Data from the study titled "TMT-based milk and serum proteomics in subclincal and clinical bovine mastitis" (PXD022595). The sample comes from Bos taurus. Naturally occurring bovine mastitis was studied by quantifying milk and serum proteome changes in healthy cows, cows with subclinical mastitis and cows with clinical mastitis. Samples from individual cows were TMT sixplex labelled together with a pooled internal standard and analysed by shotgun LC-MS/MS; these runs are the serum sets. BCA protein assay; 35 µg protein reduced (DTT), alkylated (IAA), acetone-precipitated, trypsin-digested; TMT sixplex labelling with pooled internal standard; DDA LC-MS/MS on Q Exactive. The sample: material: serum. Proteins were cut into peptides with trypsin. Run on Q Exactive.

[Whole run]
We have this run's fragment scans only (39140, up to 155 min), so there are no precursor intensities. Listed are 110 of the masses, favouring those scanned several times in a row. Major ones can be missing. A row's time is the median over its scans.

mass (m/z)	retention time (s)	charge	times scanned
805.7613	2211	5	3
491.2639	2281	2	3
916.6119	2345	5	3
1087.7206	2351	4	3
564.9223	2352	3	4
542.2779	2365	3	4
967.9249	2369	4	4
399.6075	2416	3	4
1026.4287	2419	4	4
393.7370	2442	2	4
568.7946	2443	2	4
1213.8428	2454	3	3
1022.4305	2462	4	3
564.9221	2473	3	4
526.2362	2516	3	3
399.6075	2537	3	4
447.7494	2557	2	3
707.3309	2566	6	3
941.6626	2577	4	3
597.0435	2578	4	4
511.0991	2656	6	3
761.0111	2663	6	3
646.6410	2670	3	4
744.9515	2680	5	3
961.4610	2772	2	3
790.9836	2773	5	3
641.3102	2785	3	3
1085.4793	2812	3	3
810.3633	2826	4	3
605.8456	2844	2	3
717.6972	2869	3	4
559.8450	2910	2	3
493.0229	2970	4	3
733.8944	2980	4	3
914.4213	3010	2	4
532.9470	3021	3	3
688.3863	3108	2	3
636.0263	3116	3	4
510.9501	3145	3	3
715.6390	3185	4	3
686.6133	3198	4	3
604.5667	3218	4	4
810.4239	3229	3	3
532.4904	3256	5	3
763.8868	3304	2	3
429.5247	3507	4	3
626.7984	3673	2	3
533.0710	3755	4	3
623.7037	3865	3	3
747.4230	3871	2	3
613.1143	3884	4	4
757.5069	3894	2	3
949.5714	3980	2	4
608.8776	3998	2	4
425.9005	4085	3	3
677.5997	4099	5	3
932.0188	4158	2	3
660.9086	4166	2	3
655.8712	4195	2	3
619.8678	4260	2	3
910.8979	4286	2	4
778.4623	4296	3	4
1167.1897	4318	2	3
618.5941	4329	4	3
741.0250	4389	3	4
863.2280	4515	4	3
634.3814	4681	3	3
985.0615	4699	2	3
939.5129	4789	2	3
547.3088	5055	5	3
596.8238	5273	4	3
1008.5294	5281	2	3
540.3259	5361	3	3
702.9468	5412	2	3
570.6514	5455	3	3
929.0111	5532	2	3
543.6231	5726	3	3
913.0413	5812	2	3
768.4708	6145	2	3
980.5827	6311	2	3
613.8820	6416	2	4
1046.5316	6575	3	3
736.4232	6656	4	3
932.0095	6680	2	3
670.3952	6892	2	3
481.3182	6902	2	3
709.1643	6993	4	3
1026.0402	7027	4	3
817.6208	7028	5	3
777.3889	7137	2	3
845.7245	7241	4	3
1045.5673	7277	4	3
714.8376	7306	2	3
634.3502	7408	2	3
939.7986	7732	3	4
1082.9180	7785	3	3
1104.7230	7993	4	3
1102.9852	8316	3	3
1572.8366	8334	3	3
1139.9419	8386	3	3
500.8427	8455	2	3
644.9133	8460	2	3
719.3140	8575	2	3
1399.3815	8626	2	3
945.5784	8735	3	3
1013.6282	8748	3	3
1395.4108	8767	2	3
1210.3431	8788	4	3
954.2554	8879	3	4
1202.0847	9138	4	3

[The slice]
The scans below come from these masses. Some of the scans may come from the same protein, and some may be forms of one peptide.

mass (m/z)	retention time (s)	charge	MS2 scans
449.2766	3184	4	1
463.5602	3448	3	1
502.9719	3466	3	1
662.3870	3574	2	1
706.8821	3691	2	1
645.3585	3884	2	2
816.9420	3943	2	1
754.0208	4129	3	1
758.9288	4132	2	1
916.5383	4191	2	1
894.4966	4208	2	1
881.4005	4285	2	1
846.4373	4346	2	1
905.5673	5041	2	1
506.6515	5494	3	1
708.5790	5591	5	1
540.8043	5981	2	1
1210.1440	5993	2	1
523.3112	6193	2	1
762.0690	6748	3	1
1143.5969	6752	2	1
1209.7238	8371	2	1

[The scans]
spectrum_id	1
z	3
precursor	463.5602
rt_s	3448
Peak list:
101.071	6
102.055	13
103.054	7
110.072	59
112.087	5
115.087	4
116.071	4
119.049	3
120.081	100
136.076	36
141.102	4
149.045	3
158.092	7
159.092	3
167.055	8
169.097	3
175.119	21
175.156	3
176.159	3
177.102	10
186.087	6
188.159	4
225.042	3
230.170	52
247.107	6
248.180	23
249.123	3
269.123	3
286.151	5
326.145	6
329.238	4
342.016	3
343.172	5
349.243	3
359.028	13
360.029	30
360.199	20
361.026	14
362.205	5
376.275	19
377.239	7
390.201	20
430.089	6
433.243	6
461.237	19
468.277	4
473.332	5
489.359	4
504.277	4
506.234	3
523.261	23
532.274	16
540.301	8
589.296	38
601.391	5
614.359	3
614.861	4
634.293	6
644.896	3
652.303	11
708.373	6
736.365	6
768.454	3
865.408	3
Rank 1: (+229.16)-C(+57.02)AAGFEYGQR picked at isotope +1
Confidence: 0.99
Protein: Complement factor H (CFH, Q28085)
Peak assignments: imm. Q (101.071), imm. E (102.055), imm. R-17 (112.087), imm. F (120.081), imm. Y (136.076), y1-17 (158.092), y1 (175.119), int GQ (186.087), whole tag (230.170), y2-17 (286.151), y3-17 (343.172), y3 (360.199), a1 (362.205), b1 (390.201), a2 (433.243), b2 (461.237), a3 (504.277), y4-17 (506.234), y4 (523.261), b3 (532.274), b4 (589.296), y5-18 (634.293), y5 (652.303), a5 (708.373), b5 (736.365), b6 (865.408)

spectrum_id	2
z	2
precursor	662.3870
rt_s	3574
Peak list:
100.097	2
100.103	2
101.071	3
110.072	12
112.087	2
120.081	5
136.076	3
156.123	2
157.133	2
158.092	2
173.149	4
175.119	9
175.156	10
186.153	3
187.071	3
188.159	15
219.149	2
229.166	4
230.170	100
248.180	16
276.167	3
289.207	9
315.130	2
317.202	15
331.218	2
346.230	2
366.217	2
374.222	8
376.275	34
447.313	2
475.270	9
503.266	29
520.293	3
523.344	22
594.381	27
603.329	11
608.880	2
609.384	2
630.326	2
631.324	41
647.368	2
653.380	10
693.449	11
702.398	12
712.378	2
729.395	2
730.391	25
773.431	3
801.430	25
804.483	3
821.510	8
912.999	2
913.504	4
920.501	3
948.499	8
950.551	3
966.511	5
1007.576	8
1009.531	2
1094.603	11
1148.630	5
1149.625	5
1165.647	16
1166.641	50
Rank 1: (+229.16)-SGEQVAFK(+229.16)
Confidence: 0.99
Protein: Complement factor H (CFH, Q28085)
Peak assignments: imm. Q (101.071), imm. F (120.081), int GE (187.071), whole tag (230.170), a1 (289.207), int GEQ (315.130), b1 (317.202), a2 (346.230), b2 (374.222), y1 (376.275), a3 (475.270), b3 (503.266), y2 (523.344), y3 (594.381), a4 (603.329), b4 (631.324), precursor-18(2+) (653.380), y4 (693.449), a5 (702.398), b5-18 (712.378), b5 (730.391), a6 (773.431), b6 (801.430), y5-17 (804.483), y5 (821.510), a7 (920.501), b7 (948.499), y6 (950.551), y7 (1007.576)

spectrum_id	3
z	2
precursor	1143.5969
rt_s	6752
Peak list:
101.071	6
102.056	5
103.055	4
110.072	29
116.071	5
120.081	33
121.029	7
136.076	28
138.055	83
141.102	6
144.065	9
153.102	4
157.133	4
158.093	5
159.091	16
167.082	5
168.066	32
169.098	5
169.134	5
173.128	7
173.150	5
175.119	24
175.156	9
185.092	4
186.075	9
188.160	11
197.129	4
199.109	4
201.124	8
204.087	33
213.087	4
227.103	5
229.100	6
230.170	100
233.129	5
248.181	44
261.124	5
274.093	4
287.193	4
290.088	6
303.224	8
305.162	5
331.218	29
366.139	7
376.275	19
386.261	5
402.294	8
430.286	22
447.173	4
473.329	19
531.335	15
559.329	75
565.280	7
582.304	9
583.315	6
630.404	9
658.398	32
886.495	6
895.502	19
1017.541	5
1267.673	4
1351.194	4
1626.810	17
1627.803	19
Rank 1: (+229.16)-TVEVPMMSIGDLVTPYFR picked at isotope +2
Confidence: 0.99
Protein: Serpin A3-8 (SERPINA3-8, A6QPQ2)
Peak assignments: imm. E (102.056), imm. F (120.081), imm. Y (136.076), y1-17 (158.093), y1 (175.119), whole tag (230.170), a1 (303.224), y2-17 (305.162), b1 (331.218), a2 (402.294), b2 (430.286), int PMMS (447.173), a3 (531.335), b3 (559.329), y4-17 (565.280), y4 (582.304), a4 (630.404), b4 (658.398), b6 (886.495), y7 (895.502), b7 (1017.541), y11 (1267.673), y14 (1626.810), y14 M+1 (1627.803)

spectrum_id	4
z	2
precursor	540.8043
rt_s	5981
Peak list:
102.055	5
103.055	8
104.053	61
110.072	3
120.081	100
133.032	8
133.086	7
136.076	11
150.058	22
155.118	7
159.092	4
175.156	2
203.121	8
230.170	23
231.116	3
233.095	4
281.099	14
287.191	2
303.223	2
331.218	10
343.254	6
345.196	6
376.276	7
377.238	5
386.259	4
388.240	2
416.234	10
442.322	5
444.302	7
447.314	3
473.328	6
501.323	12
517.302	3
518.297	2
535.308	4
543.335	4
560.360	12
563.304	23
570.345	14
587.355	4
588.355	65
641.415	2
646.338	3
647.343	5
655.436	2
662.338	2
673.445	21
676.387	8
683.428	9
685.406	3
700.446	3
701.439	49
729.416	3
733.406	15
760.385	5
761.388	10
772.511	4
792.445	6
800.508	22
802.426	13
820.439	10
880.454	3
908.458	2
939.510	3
Rank 1: (+229.16)-TLGSIVMM
Confidence: 0.99
Protein: Complement factor H (CFH, Q28085)
Peak assignments: imm. M (104.053), y1 (150.058), int VM-28 (203.121), whole tag (230.170), int VM (231.116), y2 (281.099), a1 (303.223), b1 (331.218), b2 (444.302), a3 (473.328), b3 (501.323), a4 (560.360), b4-18 (570.345), b4 (588.355), a5 (673.445), b5-18 (683.428), b5 (701.439), a6 (772.511), b6 (800.508)

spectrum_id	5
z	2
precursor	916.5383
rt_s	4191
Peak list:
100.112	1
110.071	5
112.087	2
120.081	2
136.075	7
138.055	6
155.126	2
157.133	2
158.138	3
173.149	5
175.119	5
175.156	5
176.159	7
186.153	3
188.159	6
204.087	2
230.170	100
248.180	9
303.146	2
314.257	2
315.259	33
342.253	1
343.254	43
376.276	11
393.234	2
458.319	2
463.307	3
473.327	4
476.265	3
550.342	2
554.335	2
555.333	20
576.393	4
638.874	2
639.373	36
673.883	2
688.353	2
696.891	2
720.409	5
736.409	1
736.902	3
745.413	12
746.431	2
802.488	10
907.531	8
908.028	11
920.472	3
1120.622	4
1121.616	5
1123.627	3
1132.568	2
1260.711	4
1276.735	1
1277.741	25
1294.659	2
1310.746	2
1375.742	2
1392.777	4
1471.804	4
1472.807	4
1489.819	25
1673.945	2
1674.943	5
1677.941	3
Rank 1: (+229.16)-IPN(+0.98)GVYRPELSK(+229.16)
Confidence: 0.99
Protein: Complement factor H (CFH, Q28085)
Peak assignments: imm. R-17 (112.087), imm. Y (136.075), whole tag (230.170), a1 (315.259), b1 (343.254), y1 (376.276), y2 (463.307), int GVYR (476.265), b3 (555.333), y3 (576.393), y9(2+) (639.373), y10(2+) (696.891), y11-18(2+) (736.409), y11-17(2+) (736.902), y11(2+) (745.413), y5 (802.488), precursor-18(2+) (907.531), precursor-17(2+) (908.028), y9-17 (1260.711), y9 (1277.741), y10-17 (1375.742), y10 (1392.777), y11-18 (1471.804), y11-18 M+1 (1472.807), y11 (1489.819)

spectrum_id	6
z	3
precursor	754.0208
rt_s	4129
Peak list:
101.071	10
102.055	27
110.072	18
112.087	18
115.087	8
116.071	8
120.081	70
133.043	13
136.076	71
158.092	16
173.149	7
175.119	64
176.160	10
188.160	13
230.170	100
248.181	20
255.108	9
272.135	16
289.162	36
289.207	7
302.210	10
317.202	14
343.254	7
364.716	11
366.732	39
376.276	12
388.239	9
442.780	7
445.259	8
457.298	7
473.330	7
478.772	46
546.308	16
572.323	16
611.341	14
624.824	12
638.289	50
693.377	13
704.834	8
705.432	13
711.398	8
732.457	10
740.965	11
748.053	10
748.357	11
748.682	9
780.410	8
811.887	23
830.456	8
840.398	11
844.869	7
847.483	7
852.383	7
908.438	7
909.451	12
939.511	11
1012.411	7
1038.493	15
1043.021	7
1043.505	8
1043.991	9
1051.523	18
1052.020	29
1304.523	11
Rank 1: (+229.16)-LNDRLDYEC(+57.02)VDGYENR
Confidence: 0.99
Protein: Complement factor H (CFH, Q28085)
Peak assignments: imm. E (102.055), imm. R-17 (112.087), imm. C(cam) (133.043), imm. Y (136.076), y1-17 (158.092), y1 (175.119), whole tag (230.170), y2-17 (272.135), y2 (289.162), b1 (343.254), b4(2+) (364.716), b2 (457.298), b6(2+) (478.772), b3 (572.323), b8(2+) (624.824), y5 (638.289), b9(2+) (704.834), b4-17 (711.398), b11(2+) (811.887), b12(2+) (840.398), y13(2+) (844.869), y7 (852.383), b6-17 (939.511), y8 (1012.411), y10 (1304.523)
Likely interfering peptide: (+229.16)-SAGTFSEEFQVDEAK(+229.16)R, charge 3, m/z 753.72; its peaks: b2 (388.239), b3 (445.259), b4 (546.308), b5 (693.377), y4 (732.457), b6 (780.410), y5 (847.483), b7 (909.451), b8 (1038.493)

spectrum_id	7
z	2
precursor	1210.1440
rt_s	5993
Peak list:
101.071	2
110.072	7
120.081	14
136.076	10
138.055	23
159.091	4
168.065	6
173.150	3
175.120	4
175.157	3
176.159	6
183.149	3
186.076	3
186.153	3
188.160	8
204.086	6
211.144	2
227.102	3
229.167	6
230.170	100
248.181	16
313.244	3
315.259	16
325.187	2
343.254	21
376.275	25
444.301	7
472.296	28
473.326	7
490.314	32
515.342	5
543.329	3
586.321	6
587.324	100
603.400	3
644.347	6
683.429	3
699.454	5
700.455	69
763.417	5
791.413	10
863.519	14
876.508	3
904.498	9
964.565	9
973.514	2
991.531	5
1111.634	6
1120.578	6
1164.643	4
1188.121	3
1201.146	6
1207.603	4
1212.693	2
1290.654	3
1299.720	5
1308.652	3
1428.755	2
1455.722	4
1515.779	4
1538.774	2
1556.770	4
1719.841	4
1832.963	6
Rank 1: (+229.16)-IEN(+0.98)GFLSESTFTYPLNK(+229.16)
Confidence: 0.99
Protein: Complement factor H (CFH, Q28085)
Peak assignments: imm. F (120.081), imm. Y (136.076), int PL-28 (183.149), int PL (211.144), whole tag (230.170), a1 (315.259), int PLN (325.187), b1 (343.254), y1 (376.275), a2 (444.301), b2 (472.296), y2 (490.314), b3 (587.324), y3 (603.400), b4 (644.347), y4-17 (683.429), y4 (700.455), a5 (763.417), b5 (791.413), y5 (863.519), a6 (876.508), b6 (904.498), y6 (964.565), b7-18 (973.514), b7 (991.531), y7 (1111.634), b8 (1120.578), precursor-18(2+) (1201.146), b9 (1207.603), y9 (1299.720), b10 (1308.652), y10 (1428.755), b11 (1455.722), y11 (1515.779), b12 (1556.770), b13 (1719.841), y14 (1832.963)

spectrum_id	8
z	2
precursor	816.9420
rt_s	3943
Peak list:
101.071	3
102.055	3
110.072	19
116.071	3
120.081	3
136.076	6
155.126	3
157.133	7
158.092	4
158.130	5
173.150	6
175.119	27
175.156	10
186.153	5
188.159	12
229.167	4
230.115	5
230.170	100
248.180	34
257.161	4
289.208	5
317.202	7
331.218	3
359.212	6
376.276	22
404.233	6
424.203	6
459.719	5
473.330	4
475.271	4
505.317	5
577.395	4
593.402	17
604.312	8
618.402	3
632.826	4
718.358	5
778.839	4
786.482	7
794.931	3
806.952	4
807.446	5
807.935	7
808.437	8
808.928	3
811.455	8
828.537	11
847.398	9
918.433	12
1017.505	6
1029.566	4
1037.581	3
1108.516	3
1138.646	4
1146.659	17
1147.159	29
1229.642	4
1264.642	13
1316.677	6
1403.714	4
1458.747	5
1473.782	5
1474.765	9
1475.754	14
Rank 1: (+229.16)-SSAENEAVTQLVR
Confidence: 0.99
Protein: Collectin-43 (CL43, P42916)
Peak assignments: imm. Q (101.071), imm. E (102.055), y1-17 (158.092), y1 (175.119), whole tag (230.170), y2-17 (257.161), a1 (289.208), b1 (317.202), b2 (404.233), b3 (475.271), b4 (604.312), b5 (718.358), y7 (786.482), precursor-18(2+) (807.935), precursor-18(2+) M+1 (808.437), b6 (847.398), b7 (918.433), b8 (1017.505), y9 (1029.566), y11 (1229.642), y12 (1316.677)

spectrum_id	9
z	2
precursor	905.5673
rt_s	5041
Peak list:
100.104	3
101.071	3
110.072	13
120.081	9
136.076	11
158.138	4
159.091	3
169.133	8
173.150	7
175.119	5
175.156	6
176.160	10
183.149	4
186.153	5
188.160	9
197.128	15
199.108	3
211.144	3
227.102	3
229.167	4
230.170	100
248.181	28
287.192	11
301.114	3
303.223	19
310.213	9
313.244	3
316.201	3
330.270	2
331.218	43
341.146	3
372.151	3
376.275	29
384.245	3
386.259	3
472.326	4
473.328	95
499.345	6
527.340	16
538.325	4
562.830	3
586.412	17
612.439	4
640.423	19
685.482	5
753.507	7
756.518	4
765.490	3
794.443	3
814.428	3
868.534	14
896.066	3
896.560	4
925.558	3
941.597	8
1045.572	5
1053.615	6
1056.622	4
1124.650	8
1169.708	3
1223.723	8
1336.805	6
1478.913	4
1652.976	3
Rank 1: (+229.16)-TPVILN(+0.98)GQAVLPK(+229.16) picked at isotope +1
Confidence: 0.90
Protein: Complement factor H (CFH, Q28085)
Peak assignments: imm. Q (101.071), int PV-28 (169.133), int LP-28 (183.149), int PV (197.128), int LP (211.144), whole tag (230.170), int N(+0.98)GQ (301.114), a1 (303.223), int PVI (310.213), b1 (331.218), int N(+0.98)GQA (372.151), y1 (376.275), y2 (473.328), a3 (499.345), b3 (527.340), int PVILN(+0.98) (538.325), y3 (586.412), b4 (640.423), y4 (685.482), b5 (753.507), y5 (756.518), b6 (868.534), precursor-18(2+) (896.066), precursor-17(2+) (896.560), b7 (925.558), y7 (941.597), b8 (1053.615), y8 (1056.622), b9 (1124.650), y9 (1169.708), b10 (1223.723), b11 (1336.805), y12 (1478.913)

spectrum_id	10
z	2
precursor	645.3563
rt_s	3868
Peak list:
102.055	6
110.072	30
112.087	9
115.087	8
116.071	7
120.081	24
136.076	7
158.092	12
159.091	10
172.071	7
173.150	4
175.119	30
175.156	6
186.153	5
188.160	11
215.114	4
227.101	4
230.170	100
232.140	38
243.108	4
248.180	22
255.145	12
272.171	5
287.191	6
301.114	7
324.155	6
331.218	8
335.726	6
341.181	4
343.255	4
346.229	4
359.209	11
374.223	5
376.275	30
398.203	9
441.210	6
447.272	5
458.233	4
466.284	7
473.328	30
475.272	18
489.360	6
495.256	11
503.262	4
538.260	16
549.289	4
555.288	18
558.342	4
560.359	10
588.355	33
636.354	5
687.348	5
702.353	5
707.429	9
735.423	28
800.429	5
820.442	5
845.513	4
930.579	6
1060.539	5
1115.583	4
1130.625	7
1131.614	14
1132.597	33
Rank 1: (+229.16)-GSTLFPPEGR
Confidence: 0.99
Protein: Complement factor H (CFH, Q28085)
Peak assignments: imm. E (102.055), imm. R-17 (112.087), imm. F (120.081), y1-17 (158.092), y1 (175.119), y2-17 (215.114), whole tag (230.170), y2 (232.140), b1 (287.191), int PPE (324.155), a2 (346.229), b2 (374.223), y4-17 (441.210), a3 (447.272), y4 (458.233), b3 (475.272), y5-17 (538.260), y5 (555.288), a4 (560.359), b4 (588.355), precursor-18(2+) (636.354), y6 (702.353), a5 (707.429), b5 (735.423), b9 (1115.583)

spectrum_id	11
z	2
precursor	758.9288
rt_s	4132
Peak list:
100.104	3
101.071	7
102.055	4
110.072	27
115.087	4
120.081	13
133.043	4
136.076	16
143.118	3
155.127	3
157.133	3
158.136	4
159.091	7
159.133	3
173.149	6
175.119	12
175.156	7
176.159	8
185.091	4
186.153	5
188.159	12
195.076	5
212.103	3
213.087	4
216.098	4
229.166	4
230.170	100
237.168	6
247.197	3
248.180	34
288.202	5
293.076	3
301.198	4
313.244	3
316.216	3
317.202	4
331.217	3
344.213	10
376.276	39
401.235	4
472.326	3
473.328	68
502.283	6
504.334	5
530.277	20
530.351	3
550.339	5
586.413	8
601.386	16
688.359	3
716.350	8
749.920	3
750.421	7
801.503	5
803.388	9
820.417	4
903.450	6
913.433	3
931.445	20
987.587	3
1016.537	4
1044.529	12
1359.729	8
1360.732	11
Rank 1: (+229.16)-NGEWSQLPK(+229.16)
Confidence: 0.99
Protein: Complement factor H (CFH, Q28085)
Peak assignments: imm. Q (101.071), imm. E (102.055), imm. W (159.091), whole tag (230.170), a1 (316.216), b1 (344.213), y1 (376.276), b2 (401.235), y2 (473.328), a3 (502.283), b3 (530.277), y3 (586.413), a4 (688.359), b4 (716.350), precursor-18(2+) (749.920), precursor-17(2+) (750.421), y5 (801.503), b5 (803.388), a6 (903.450), b6-18 (913.433), b6 (931.445), y6 (987.587), a7 (1016.537), b7 (1044.529)

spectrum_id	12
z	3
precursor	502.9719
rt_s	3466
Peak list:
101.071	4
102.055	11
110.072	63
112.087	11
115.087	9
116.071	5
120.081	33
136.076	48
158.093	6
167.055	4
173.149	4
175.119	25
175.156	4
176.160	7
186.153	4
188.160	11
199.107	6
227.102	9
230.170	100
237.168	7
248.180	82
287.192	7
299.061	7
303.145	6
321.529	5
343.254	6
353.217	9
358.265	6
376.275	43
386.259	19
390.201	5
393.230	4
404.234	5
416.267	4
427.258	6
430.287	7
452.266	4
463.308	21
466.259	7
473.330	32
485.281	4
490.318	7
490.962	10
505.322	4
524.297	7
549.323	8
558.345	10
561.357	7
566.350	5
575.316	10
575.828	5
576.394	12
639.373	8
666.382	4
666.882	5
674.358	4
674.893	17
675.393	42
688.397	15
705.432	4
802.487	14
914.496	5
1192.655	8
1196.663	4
Compared with scan 5, the neutral mass is about 325.17 Da lighter. The peaks in common include that scan's y1, y2 and y3.
Rank 1: (+229.16)-GVYRPELSK(+229.16)
Confidence: 0.99
Protein: Complement factor H (CFH, Q28085)
Peak assignments: imm. E (102.055), imm. R-17 (112.087), imm. Y (136.076), whole tag (230.170), b1 (287.192), b4(2+) (353.217), a2 (358.265), y1 (376.275), b2 (386.259), b5-17(2+) (393.230), y2 (463.308), b6(2+) (466.259), b3 (549.323), y3 (576.394), b4-17 (688.397), b4 (705.432), b5 (802.487), b6-17 (914.496)

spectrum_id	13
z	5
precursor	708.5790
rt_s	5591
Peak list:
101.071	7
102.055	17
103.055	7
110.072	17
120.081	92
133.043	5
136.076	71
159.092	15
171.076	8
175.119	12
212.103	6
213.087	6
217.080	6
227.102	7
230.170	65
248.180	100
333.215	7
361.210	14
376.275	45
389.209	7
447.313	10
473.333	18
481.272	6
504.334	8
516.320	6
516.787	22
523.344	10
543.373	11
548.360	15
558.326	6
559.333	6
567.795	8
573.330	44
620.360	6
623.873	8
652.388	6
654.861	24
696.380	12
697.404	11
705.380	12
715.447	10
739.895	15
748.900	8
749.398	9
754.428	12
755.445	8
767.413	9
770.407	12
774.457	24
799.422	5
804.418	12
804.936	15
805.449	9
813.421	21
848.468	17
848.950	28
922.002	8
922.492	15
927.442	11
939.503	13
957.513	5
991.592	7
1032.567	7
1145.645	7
Rank 1: (+229.16)-FREDALALYTSEAFSTNFK(+229.16)DPETAK(+229.16)
Confidence: 0.99
Protein: Serpin A3-8 (SERPINA3-8, A6QPQ2)
Peak assignments: imm. E (102.055), imm. F (120.081), imm. Y (136.076), int DP (213.087), int SE (217.080), int PE (227.102), whole tag (230.170), y1 (376.275), b4(2+) (389.209), y2 (447.313), b6(2+) (481.272), b7(2+) (516.787), y3 (548.360), b8(2+) (573.330), int FK(+229.16)D (620.360), y7(2+) (623.873), b9(2+) (654.861), b10-18(2+) (696.380), y8(2+) (697.404), b10(2+) (705.380), b11-18(2+) (739.895), b11(2+) (748.900), b11(2+) M+1 (749.398), y9(2+) (754.428), y5 (774.457), b12-18(2+) (804.418), b12(2+) (813.421), y11(2+) (848.468), y12(2+) (922.002), y13(2+) (957.513), b7 (1032.567), b8 (1145.645)

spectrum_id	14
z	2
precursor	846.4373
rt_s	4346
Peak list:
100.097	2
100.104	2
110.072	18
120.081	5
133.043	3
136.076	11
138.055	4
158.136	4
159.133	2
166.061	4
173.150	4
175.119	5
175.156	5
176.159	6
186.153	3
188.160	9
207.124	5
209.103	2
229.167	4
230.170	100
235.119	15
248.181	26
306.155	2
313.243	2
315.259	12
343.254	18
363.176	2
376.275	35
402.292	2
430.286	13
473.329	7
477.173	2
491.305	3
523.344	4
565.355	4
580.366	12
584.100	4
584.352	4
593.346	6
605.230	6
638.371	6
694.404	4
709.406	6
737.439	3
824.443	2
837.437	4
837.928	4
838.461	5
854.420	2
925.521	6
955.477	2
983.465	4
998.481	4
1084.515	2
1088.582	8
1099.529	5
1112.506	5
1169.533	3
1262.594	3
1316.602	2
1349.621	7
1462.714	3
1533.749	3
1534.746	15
Rank 1: (+229.16)-LSYTC(+57.02)EEGFK(+229.16)
Confidence: 0.99
Protein: a variant or close relative of Complement factor H (CFH, Q28085)
Peak assignments: imm. F (120.081), imm. C(cam) (133.043), imm. Y (136.076), whole tag (230.170), a1 (315.259), b1 (343.254), y1 (376.275), a2 (402.292), b2 (430.286), y2 (523.344), a3 (565.355), y3 (580.366), b3 (593.346), b4 (694.404), y4 (709.406), precursor-18(2+) (837.437), precursor-17(2+) (837.928), b5 (854.420), a6 (955.477), b6 (983.465), y6 (998.481), a7 (1084.515), y7 (1099.529), b7 (1112.506), b8 (1169.533), y8 (1262.594), b9 (1316.602), y9 (1349.621)

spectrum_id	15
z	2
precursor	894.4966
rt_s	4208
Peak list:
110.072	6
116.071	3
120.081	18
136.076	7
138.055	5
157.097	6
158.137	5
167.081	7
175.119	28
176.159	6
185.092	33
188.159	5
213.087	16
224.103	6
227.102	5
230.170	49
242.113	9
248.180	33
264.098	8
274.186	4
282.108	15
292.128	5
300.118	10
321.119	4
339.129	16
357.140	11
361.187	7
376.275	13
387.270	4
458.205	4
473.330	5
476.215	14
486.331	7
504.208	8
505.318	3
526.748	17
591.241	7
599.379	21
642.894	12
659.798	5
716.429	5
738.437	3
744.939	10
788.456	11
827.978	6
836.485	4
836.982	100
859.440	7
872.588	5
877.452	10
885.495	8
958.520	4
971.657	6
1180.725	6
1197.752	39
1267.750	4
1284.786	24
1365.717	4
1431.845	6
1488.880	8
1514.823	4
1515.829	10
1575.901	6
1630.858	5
Rank 1: DPSGFSPEVQK(+229.16)IVR
Confidence: 0.99
Protein: Retinol-binding protein 4 (RBP4, P18902)
Peak assignments: imm. F (120.081), y1 (175.119), a2 (185.092), b2 (213.087), int PSG-18 (224.103), int PE (227.102), whole tag (230.170), int PSG (242.113), y2 (274.186), b3-18 (282.108), int SGF (292.128), b3 (300.118), b4-18 (339.129), b4 (357.140), y3 (387.270), a5 (476.215), b5 (504.208), b6 (591.241), y8(2+) (599.379), y9(2+) (642.894), y10(2+) (716.429), y11(2+) (744.939), y12(2+) (788.456), y13-18(2+) (827.978), y13(2+) (836.982), y5 (872.588), precursor-18(2+) (885.495), y6 (971.657), y8-17 (1180.725), y8 (1197.752), y9-17 (1267.750), y9 (1284.786), y10 (1431.845), y11 (1488.880), y12 (1575.901)

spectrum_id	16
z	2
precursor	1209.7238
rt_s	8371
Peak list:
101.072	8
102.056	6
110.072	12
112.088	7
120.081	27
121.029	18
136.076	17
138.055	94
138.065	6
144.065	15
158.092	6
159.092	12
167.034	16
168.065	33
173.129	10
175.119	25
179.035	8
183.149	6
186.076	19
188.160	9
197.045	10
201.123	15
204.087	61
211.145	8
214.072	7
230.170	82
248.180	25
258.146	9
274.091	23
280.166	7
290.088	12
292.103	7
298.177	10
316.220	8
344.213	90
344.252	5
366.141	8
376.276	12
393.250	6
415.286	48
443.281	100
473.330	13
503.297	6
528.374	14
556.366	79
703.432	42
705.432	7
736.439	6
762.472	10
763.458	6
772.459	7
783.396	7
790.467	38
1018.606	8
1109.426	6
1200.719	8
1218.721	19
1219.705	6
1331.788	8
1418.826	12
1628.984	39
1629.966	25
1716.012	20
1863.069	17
Rank 1: (+229.16)-NVIFSPLSISIALAFLSLGAR
Confidence: 0.99
Protein: Serpin A3-8 (SERPINA3-8, A6QPQ2)
Peak assignments: imm. R-17 (112.088), imm. F (120.081), y1-17 (158.092), int LS-28 (173.129), y1 (175.119), int PL-28 (183.149), int LS (201.123), int PL (211.145), whole tag (230.170), int SLG (258.146), int SPL-18 (280.166), int SPL (298.177), a1 (316.220), b1 (344.213), a2 (415.286), b2 (443.281), y5 (503.297), a3 (528.374), b3 (556.366), b4 (703.432), a5 (762.472), b5-18 (772.459), b5 (790.467), y10 (1018.606), b9 (1200.719), y12 (1218.721), y13 (1331.788), y14 (1418.826), y16 (1628.984), y17 (1716.012), y18 (1863.069)

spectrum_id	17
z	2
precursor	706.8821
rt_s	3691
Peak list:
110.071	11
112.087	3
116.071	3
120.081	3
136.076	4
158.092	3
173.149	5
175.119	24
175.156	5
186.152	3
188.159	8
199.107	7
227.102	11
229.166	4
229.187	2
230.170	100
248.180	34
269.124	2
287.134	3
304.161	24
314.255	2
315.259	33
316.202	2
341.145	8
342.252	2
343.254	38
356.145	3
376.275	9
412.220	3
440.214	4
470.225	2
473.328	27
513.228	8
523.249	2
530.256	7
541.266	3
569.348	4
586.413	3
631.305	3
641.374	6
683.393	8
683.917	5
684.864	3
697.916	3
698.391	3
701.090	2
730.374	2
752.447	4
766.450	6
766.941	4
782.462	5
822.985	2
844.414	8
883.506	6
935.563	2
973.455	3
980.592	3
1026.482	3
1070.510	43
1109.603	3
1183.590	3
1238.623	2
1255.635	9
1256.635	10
Rank 1: (+229.16)-LPENVTPEER
Confidence: 0.99
Protein: Serpin A3-8 (SERPINA3-8, A6QPQ2)
Peak assignments: imm. R-17 (112.087), y1-17 (158.092), y1 (175.119), whole tag (230.170), y2-17 (287.134), y2 (304.161), a1 (315.259), int PEN (341.145), b1 (343.254), int PEE (356.145), int NVTP (412.220), int PENV (440.214), y4-17 (513.228), y4 (530.256), b3 (569.348), y5 (631.305), b4 (683.393), y6 (730.374), b5 (782.462), y7 (844.414), b6 (883.506), y8 (973.455), y9 (1070.510), b8 (1109.603)

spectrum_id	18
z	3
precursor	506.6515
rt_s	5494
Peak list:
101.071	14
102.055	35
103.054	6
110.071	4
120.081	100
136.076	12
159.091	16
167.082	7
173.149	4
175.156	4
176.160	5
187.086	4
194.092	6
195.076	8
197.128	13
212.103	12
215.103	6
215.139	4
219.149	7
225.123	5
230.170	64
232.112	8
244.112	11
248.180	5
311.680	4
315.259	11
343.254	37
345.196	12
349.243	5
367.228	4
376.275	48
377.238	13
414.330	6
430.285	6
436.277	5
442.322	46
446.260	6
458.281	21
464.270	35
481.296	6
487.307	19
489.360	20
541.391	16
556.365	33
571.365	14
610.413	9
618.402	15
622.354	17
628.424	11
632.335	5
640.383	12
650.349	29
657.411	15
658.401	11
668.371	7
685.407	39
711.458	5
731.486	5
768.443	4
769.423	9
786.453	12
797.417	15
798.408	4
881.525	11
Rank 1: (+229.16)-DILSQLEIK(+229.16) picked at isotope +1
Confidence: 0.99
Protein: Serpin A3-8 (SERPINA3-8, A6QPQ2)
Peak assignments: imm. Q (101.071), imm. E (102.055), whole tag (230.170), b1 (345.196), y1 (376.275), a2 (430.285), b2 (458.281), y2 (489.360), b3 (571.365), y3 (618.402), b4-18 (640.383), b4 (658.401), y4 (731.486), b5-18 (768.443), b5-17 (769.423), b5 (786.453), b6-18 (881.525)

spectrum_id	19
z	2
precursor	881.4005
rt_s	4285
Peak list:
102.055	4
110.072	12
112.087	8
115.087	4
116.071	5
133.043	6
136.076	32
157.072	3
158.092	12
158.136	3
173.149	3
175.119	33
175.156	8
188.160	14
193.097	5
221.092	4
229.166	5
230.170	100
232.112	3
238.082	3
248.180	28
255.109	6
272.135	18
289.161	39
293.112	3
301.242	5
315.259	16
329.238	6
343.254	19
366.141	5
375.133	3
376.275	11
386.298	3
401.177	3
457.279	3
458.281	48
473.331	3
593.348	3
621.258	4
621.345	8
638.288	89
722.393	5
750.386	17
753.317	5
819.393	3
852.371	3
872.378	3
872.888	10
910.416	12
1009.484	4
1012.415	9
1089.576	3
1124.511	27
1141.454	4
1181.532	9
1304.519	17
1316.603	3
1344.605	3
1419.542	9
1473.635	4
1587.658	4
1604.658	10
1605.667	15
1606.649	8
Relative to scan 6, the neutral mass is about 498.25 Da lighter. Recurring here: that scan's b1, y1, y2, y5, y8 and y10.
Rank 1: (+229.16)-LDYEC(+57.02)VDGYENR
Confidence: 0.99
Protein: Complement factor H (CFH, Q28085)
Peak assignments: imm. E (102.055), imm. R-17 (112.087), imm. C(cam) (133.043), imm. Y (136.076), y1-17 (158.092), y1 (175.119), int GY-28 (193.097), int GY (221.092), whole tag (230.170), y2-17 (272.135), y2 (289.161), int YE (293.112), a1 (315.259), b1 (343.254), int C(+57.02)VD (375.133), y3-17 (401.177), b2 (458.281), a3 (593.348), y5-17 (621.258), b3 (621.345), y5 (638.288), a4 (722.393), b4 (750.386), y6 (753.317), precursor-17(2+) (872.888), b5 (910.416), b6 (1009.484), y8 (1012.415), b7 (1124.511), y9 (1141.454), b8 (1181.532), y10 (1304.519), a9 (1316.603), b9 (1344.605), y11 (1419.542), b10 (1473.635)

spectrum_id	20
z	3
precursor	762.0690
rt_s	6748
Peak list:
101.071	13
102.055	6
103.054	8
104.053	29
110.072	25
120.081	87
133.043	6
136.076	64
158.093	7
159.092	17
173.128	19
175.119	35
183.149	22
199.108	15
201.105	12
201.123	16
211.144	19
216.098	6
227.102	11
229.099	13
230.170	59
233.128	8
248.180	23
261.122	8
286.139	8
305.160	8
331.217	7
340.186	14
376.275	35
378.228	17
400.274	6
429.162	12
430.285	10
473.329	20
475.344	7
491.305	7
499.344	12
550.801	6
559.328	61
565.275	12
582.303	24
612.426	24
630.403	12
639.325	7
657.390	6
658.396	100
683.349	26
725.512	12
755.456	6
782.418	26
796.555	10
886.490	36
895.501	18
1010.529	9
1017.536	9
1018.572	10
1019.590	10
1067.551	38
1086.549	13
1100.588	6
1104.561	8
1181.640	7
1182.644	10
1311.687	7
Rank 1: (+229.16)-TVEVPMMSIGDLVTPYFR
Confidence: 0.99
Protein: Serpin A3-8 (SERPINA3-8, A6QPQ2)
Peak assignments: imm. E (102.055), imm. M (104.053), imm. F (120.081), imm. Y (136.076), y1-17 (158.093), int SI-28 (173.128), y1 (175.119), int TP (199.108), int PM-28 (201.105), int SI (201.123), int PM (229.099), whole tag (230.170), int PY-28 (233.128), int PY (261.122), int IGD (286.139), y2-17 (305.160), b1 (331.217), b2 (430.285), b3 (559.328), y4-17 (565.275), y4 (582.303), a4 (630.403), b4 (658.396), y5 (683.349), y6 (782.418), b6 (886.490), y7 (895.501), y8 (1010.529), b7 (1017.536), y9 (1067.551), b8-18 (1086.549), b8 (1104.561)

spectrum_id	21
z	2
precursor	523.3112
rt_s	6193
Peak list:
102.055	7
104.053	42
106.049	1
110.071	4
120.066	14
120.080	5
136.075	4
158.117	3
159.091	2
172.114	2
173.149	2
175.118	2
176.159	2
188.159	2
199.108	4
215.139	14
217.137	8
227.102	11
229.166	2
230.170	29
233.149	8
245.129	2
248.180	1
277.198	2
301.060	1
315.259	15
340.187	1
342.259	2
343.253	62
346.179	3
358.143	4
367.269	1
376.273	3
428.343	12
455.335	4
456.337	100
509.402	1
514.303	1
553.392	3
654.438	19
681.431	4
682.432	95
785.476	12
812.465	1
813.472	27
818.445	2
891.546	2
Rank 1: (+229.16)-LIPEMLT
Confidence: 0.99
Protein: Serpin A3-8 (SERPINA3-8, A6QPQ2)
Peak assignments: y1-18 (102.055), imm. M (104.053), y1 (120.066), int PE-28 (199.108), y2-18 (215.139), int ML-28 (217.137), int PE (227.102), whole tag (230.170), y2 (233.149), int ML (245.129), a1 (315.259), int IPE (340.187), b1 (343.253), y3-18 (346.179), int PEM (358.143), a2 (428.343), b2 (456.337), precursor-18(2+) (514.303), b3 (553.392), a4 (654.438), b4 (682.432), a5 (785.476), b5 (813.472)

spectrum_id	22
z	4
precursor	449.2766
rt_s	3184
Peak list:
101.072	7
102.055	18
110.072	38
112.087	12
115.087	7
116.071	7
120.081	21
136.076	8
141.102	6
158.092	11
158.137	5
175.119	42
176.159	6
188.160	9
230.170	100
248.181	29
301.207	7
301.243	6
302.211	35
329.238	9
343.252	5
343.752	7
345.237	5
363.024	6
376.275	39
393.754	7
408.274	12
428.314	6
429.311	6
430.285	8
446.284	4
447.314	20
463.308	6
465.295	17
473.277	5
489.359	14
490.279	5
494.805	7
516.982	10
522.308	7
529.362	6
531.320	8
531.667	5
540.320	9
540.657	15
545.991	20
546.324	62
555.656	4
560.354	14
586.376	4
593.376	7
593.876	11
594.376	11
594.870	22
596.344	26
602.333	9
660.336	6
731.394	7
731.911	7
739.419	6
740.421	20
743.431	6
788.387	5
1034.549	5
Rank 1: (+229.16)-VK(+229.16)ENFDK(+229.16)AR
Confidence: 0.99
Protein: Retinol-binding protein 4 (RBP4, P18902)
Peak assignments: imm. E (102.055), imm. R-17 (112.087), imm. F (120.081), y1-17 (158.092), y1 (175.119), whole tag (230.170), a1 (301.243), y3(2+) (302.211), b1 (329.238), b2(2+) (343.752), b3(2+) (408.274), b4(2+) (465.295), y6(2+) (490.279), b7(3+) (516.982), b8(3+) (540.657), b6(2+) (596.344)

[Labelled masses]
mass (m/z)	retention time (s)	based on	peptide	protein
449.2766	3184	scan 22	(+229.16)-VK(+229.16)ENFDK(+229.16)AR	RBP4
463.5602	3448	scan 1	(+229.16)-C(+57.02)AAGFEYGQR picked at isotope +1	CFH
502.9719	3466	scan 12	(+229.16)-GVYRPELSK(+229.16)	CFH
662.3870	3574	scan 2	(+229.16)-SGEQVAFK(+229.16)	CFH
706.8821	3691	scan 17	(+229.16)-LPENVTPEER	SERPINA3-8
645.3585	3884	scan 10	(+229.16)-GSTLFPPEGR	CFH
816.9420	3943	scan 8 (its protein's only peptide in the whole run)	(+229.16)-SSAENEAVTQLVR	CL43 (rests on one peptide)
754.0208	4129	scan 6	(+229.16)-LNDRLDYEC(+57.02)VDGYENR	CFH
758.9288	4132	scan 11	(+229.16)-NGEWSQLPK(+229.16)	CFH
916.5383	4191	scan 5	(+229.16)-IPN(+0.98)GVYRPELSK(+229.16)	CFH
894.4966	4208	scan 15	DPSGFSPEVQK(+229.16)IVR	RBP4
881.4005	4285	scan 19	(+229.16)-LDYEC(+57.02)VDGYENR	CFH
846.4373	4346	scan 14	(+229.16)-LSYTC(+57.02)EEGFK(+229.16)	a variant or close relative of CFH
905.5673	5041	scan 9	(+229.16)-TPVILN(+0.98)GQAVLPK(+229.16) picked at isotope +1	CFH
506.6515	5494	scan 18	(+229.16)-DILSQLEIK(+229.16) picked at isotope +1	SERPINA3-8
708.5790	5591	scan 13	(+229.16)-FREDALALYTSEAFSTNFK(+229.16)DPETAK(+229.16)	SERPINA3-8
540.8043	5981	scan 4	(+229.16)-TLGSIVMM	CFH
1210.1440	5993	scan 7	(+229.16)-IEN(+0.98)GFLSESTFTYPLNK(+229.16)	CFH
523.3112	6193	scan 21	(+229.16)-LIPEMLT	SERPINA3-8
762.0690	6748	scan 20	(+229.16)-TVEVPMMSIGDLVTPYFR	SERPINA3-8
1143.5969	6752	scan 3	(+229.16)-TVEVPMMSIGDLVTPYFR picked at isotope +2	SERPINA3-8
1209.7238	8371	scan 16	(+229.16)-NVIFSPLSISIALAFLSLGAR	SERPINA3-8

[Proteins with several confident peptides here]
- Scans 1, 2, 4, 5, 6, 7, 9, 10, 11, 12, 14 and 19: 12 peptides of Complement factor H (CFH, Q28085) or of its close relatives.
- Scans 3, 13, 16, 17, 18, 20 and 21: 6 peptides of Serpin A3-8 (SERPINA3-8, A6QPQ2). These scans cover residues 26-35, 69-89, 150-174, 235-252, 288-294 and 323-331 of its 418 residues.
- Scans 15 and 22: 2 peptides of Retinol-binding protein 4 (RBP4, P18902). These scans cover residues 11-19 and 140-153 of its 183 residues.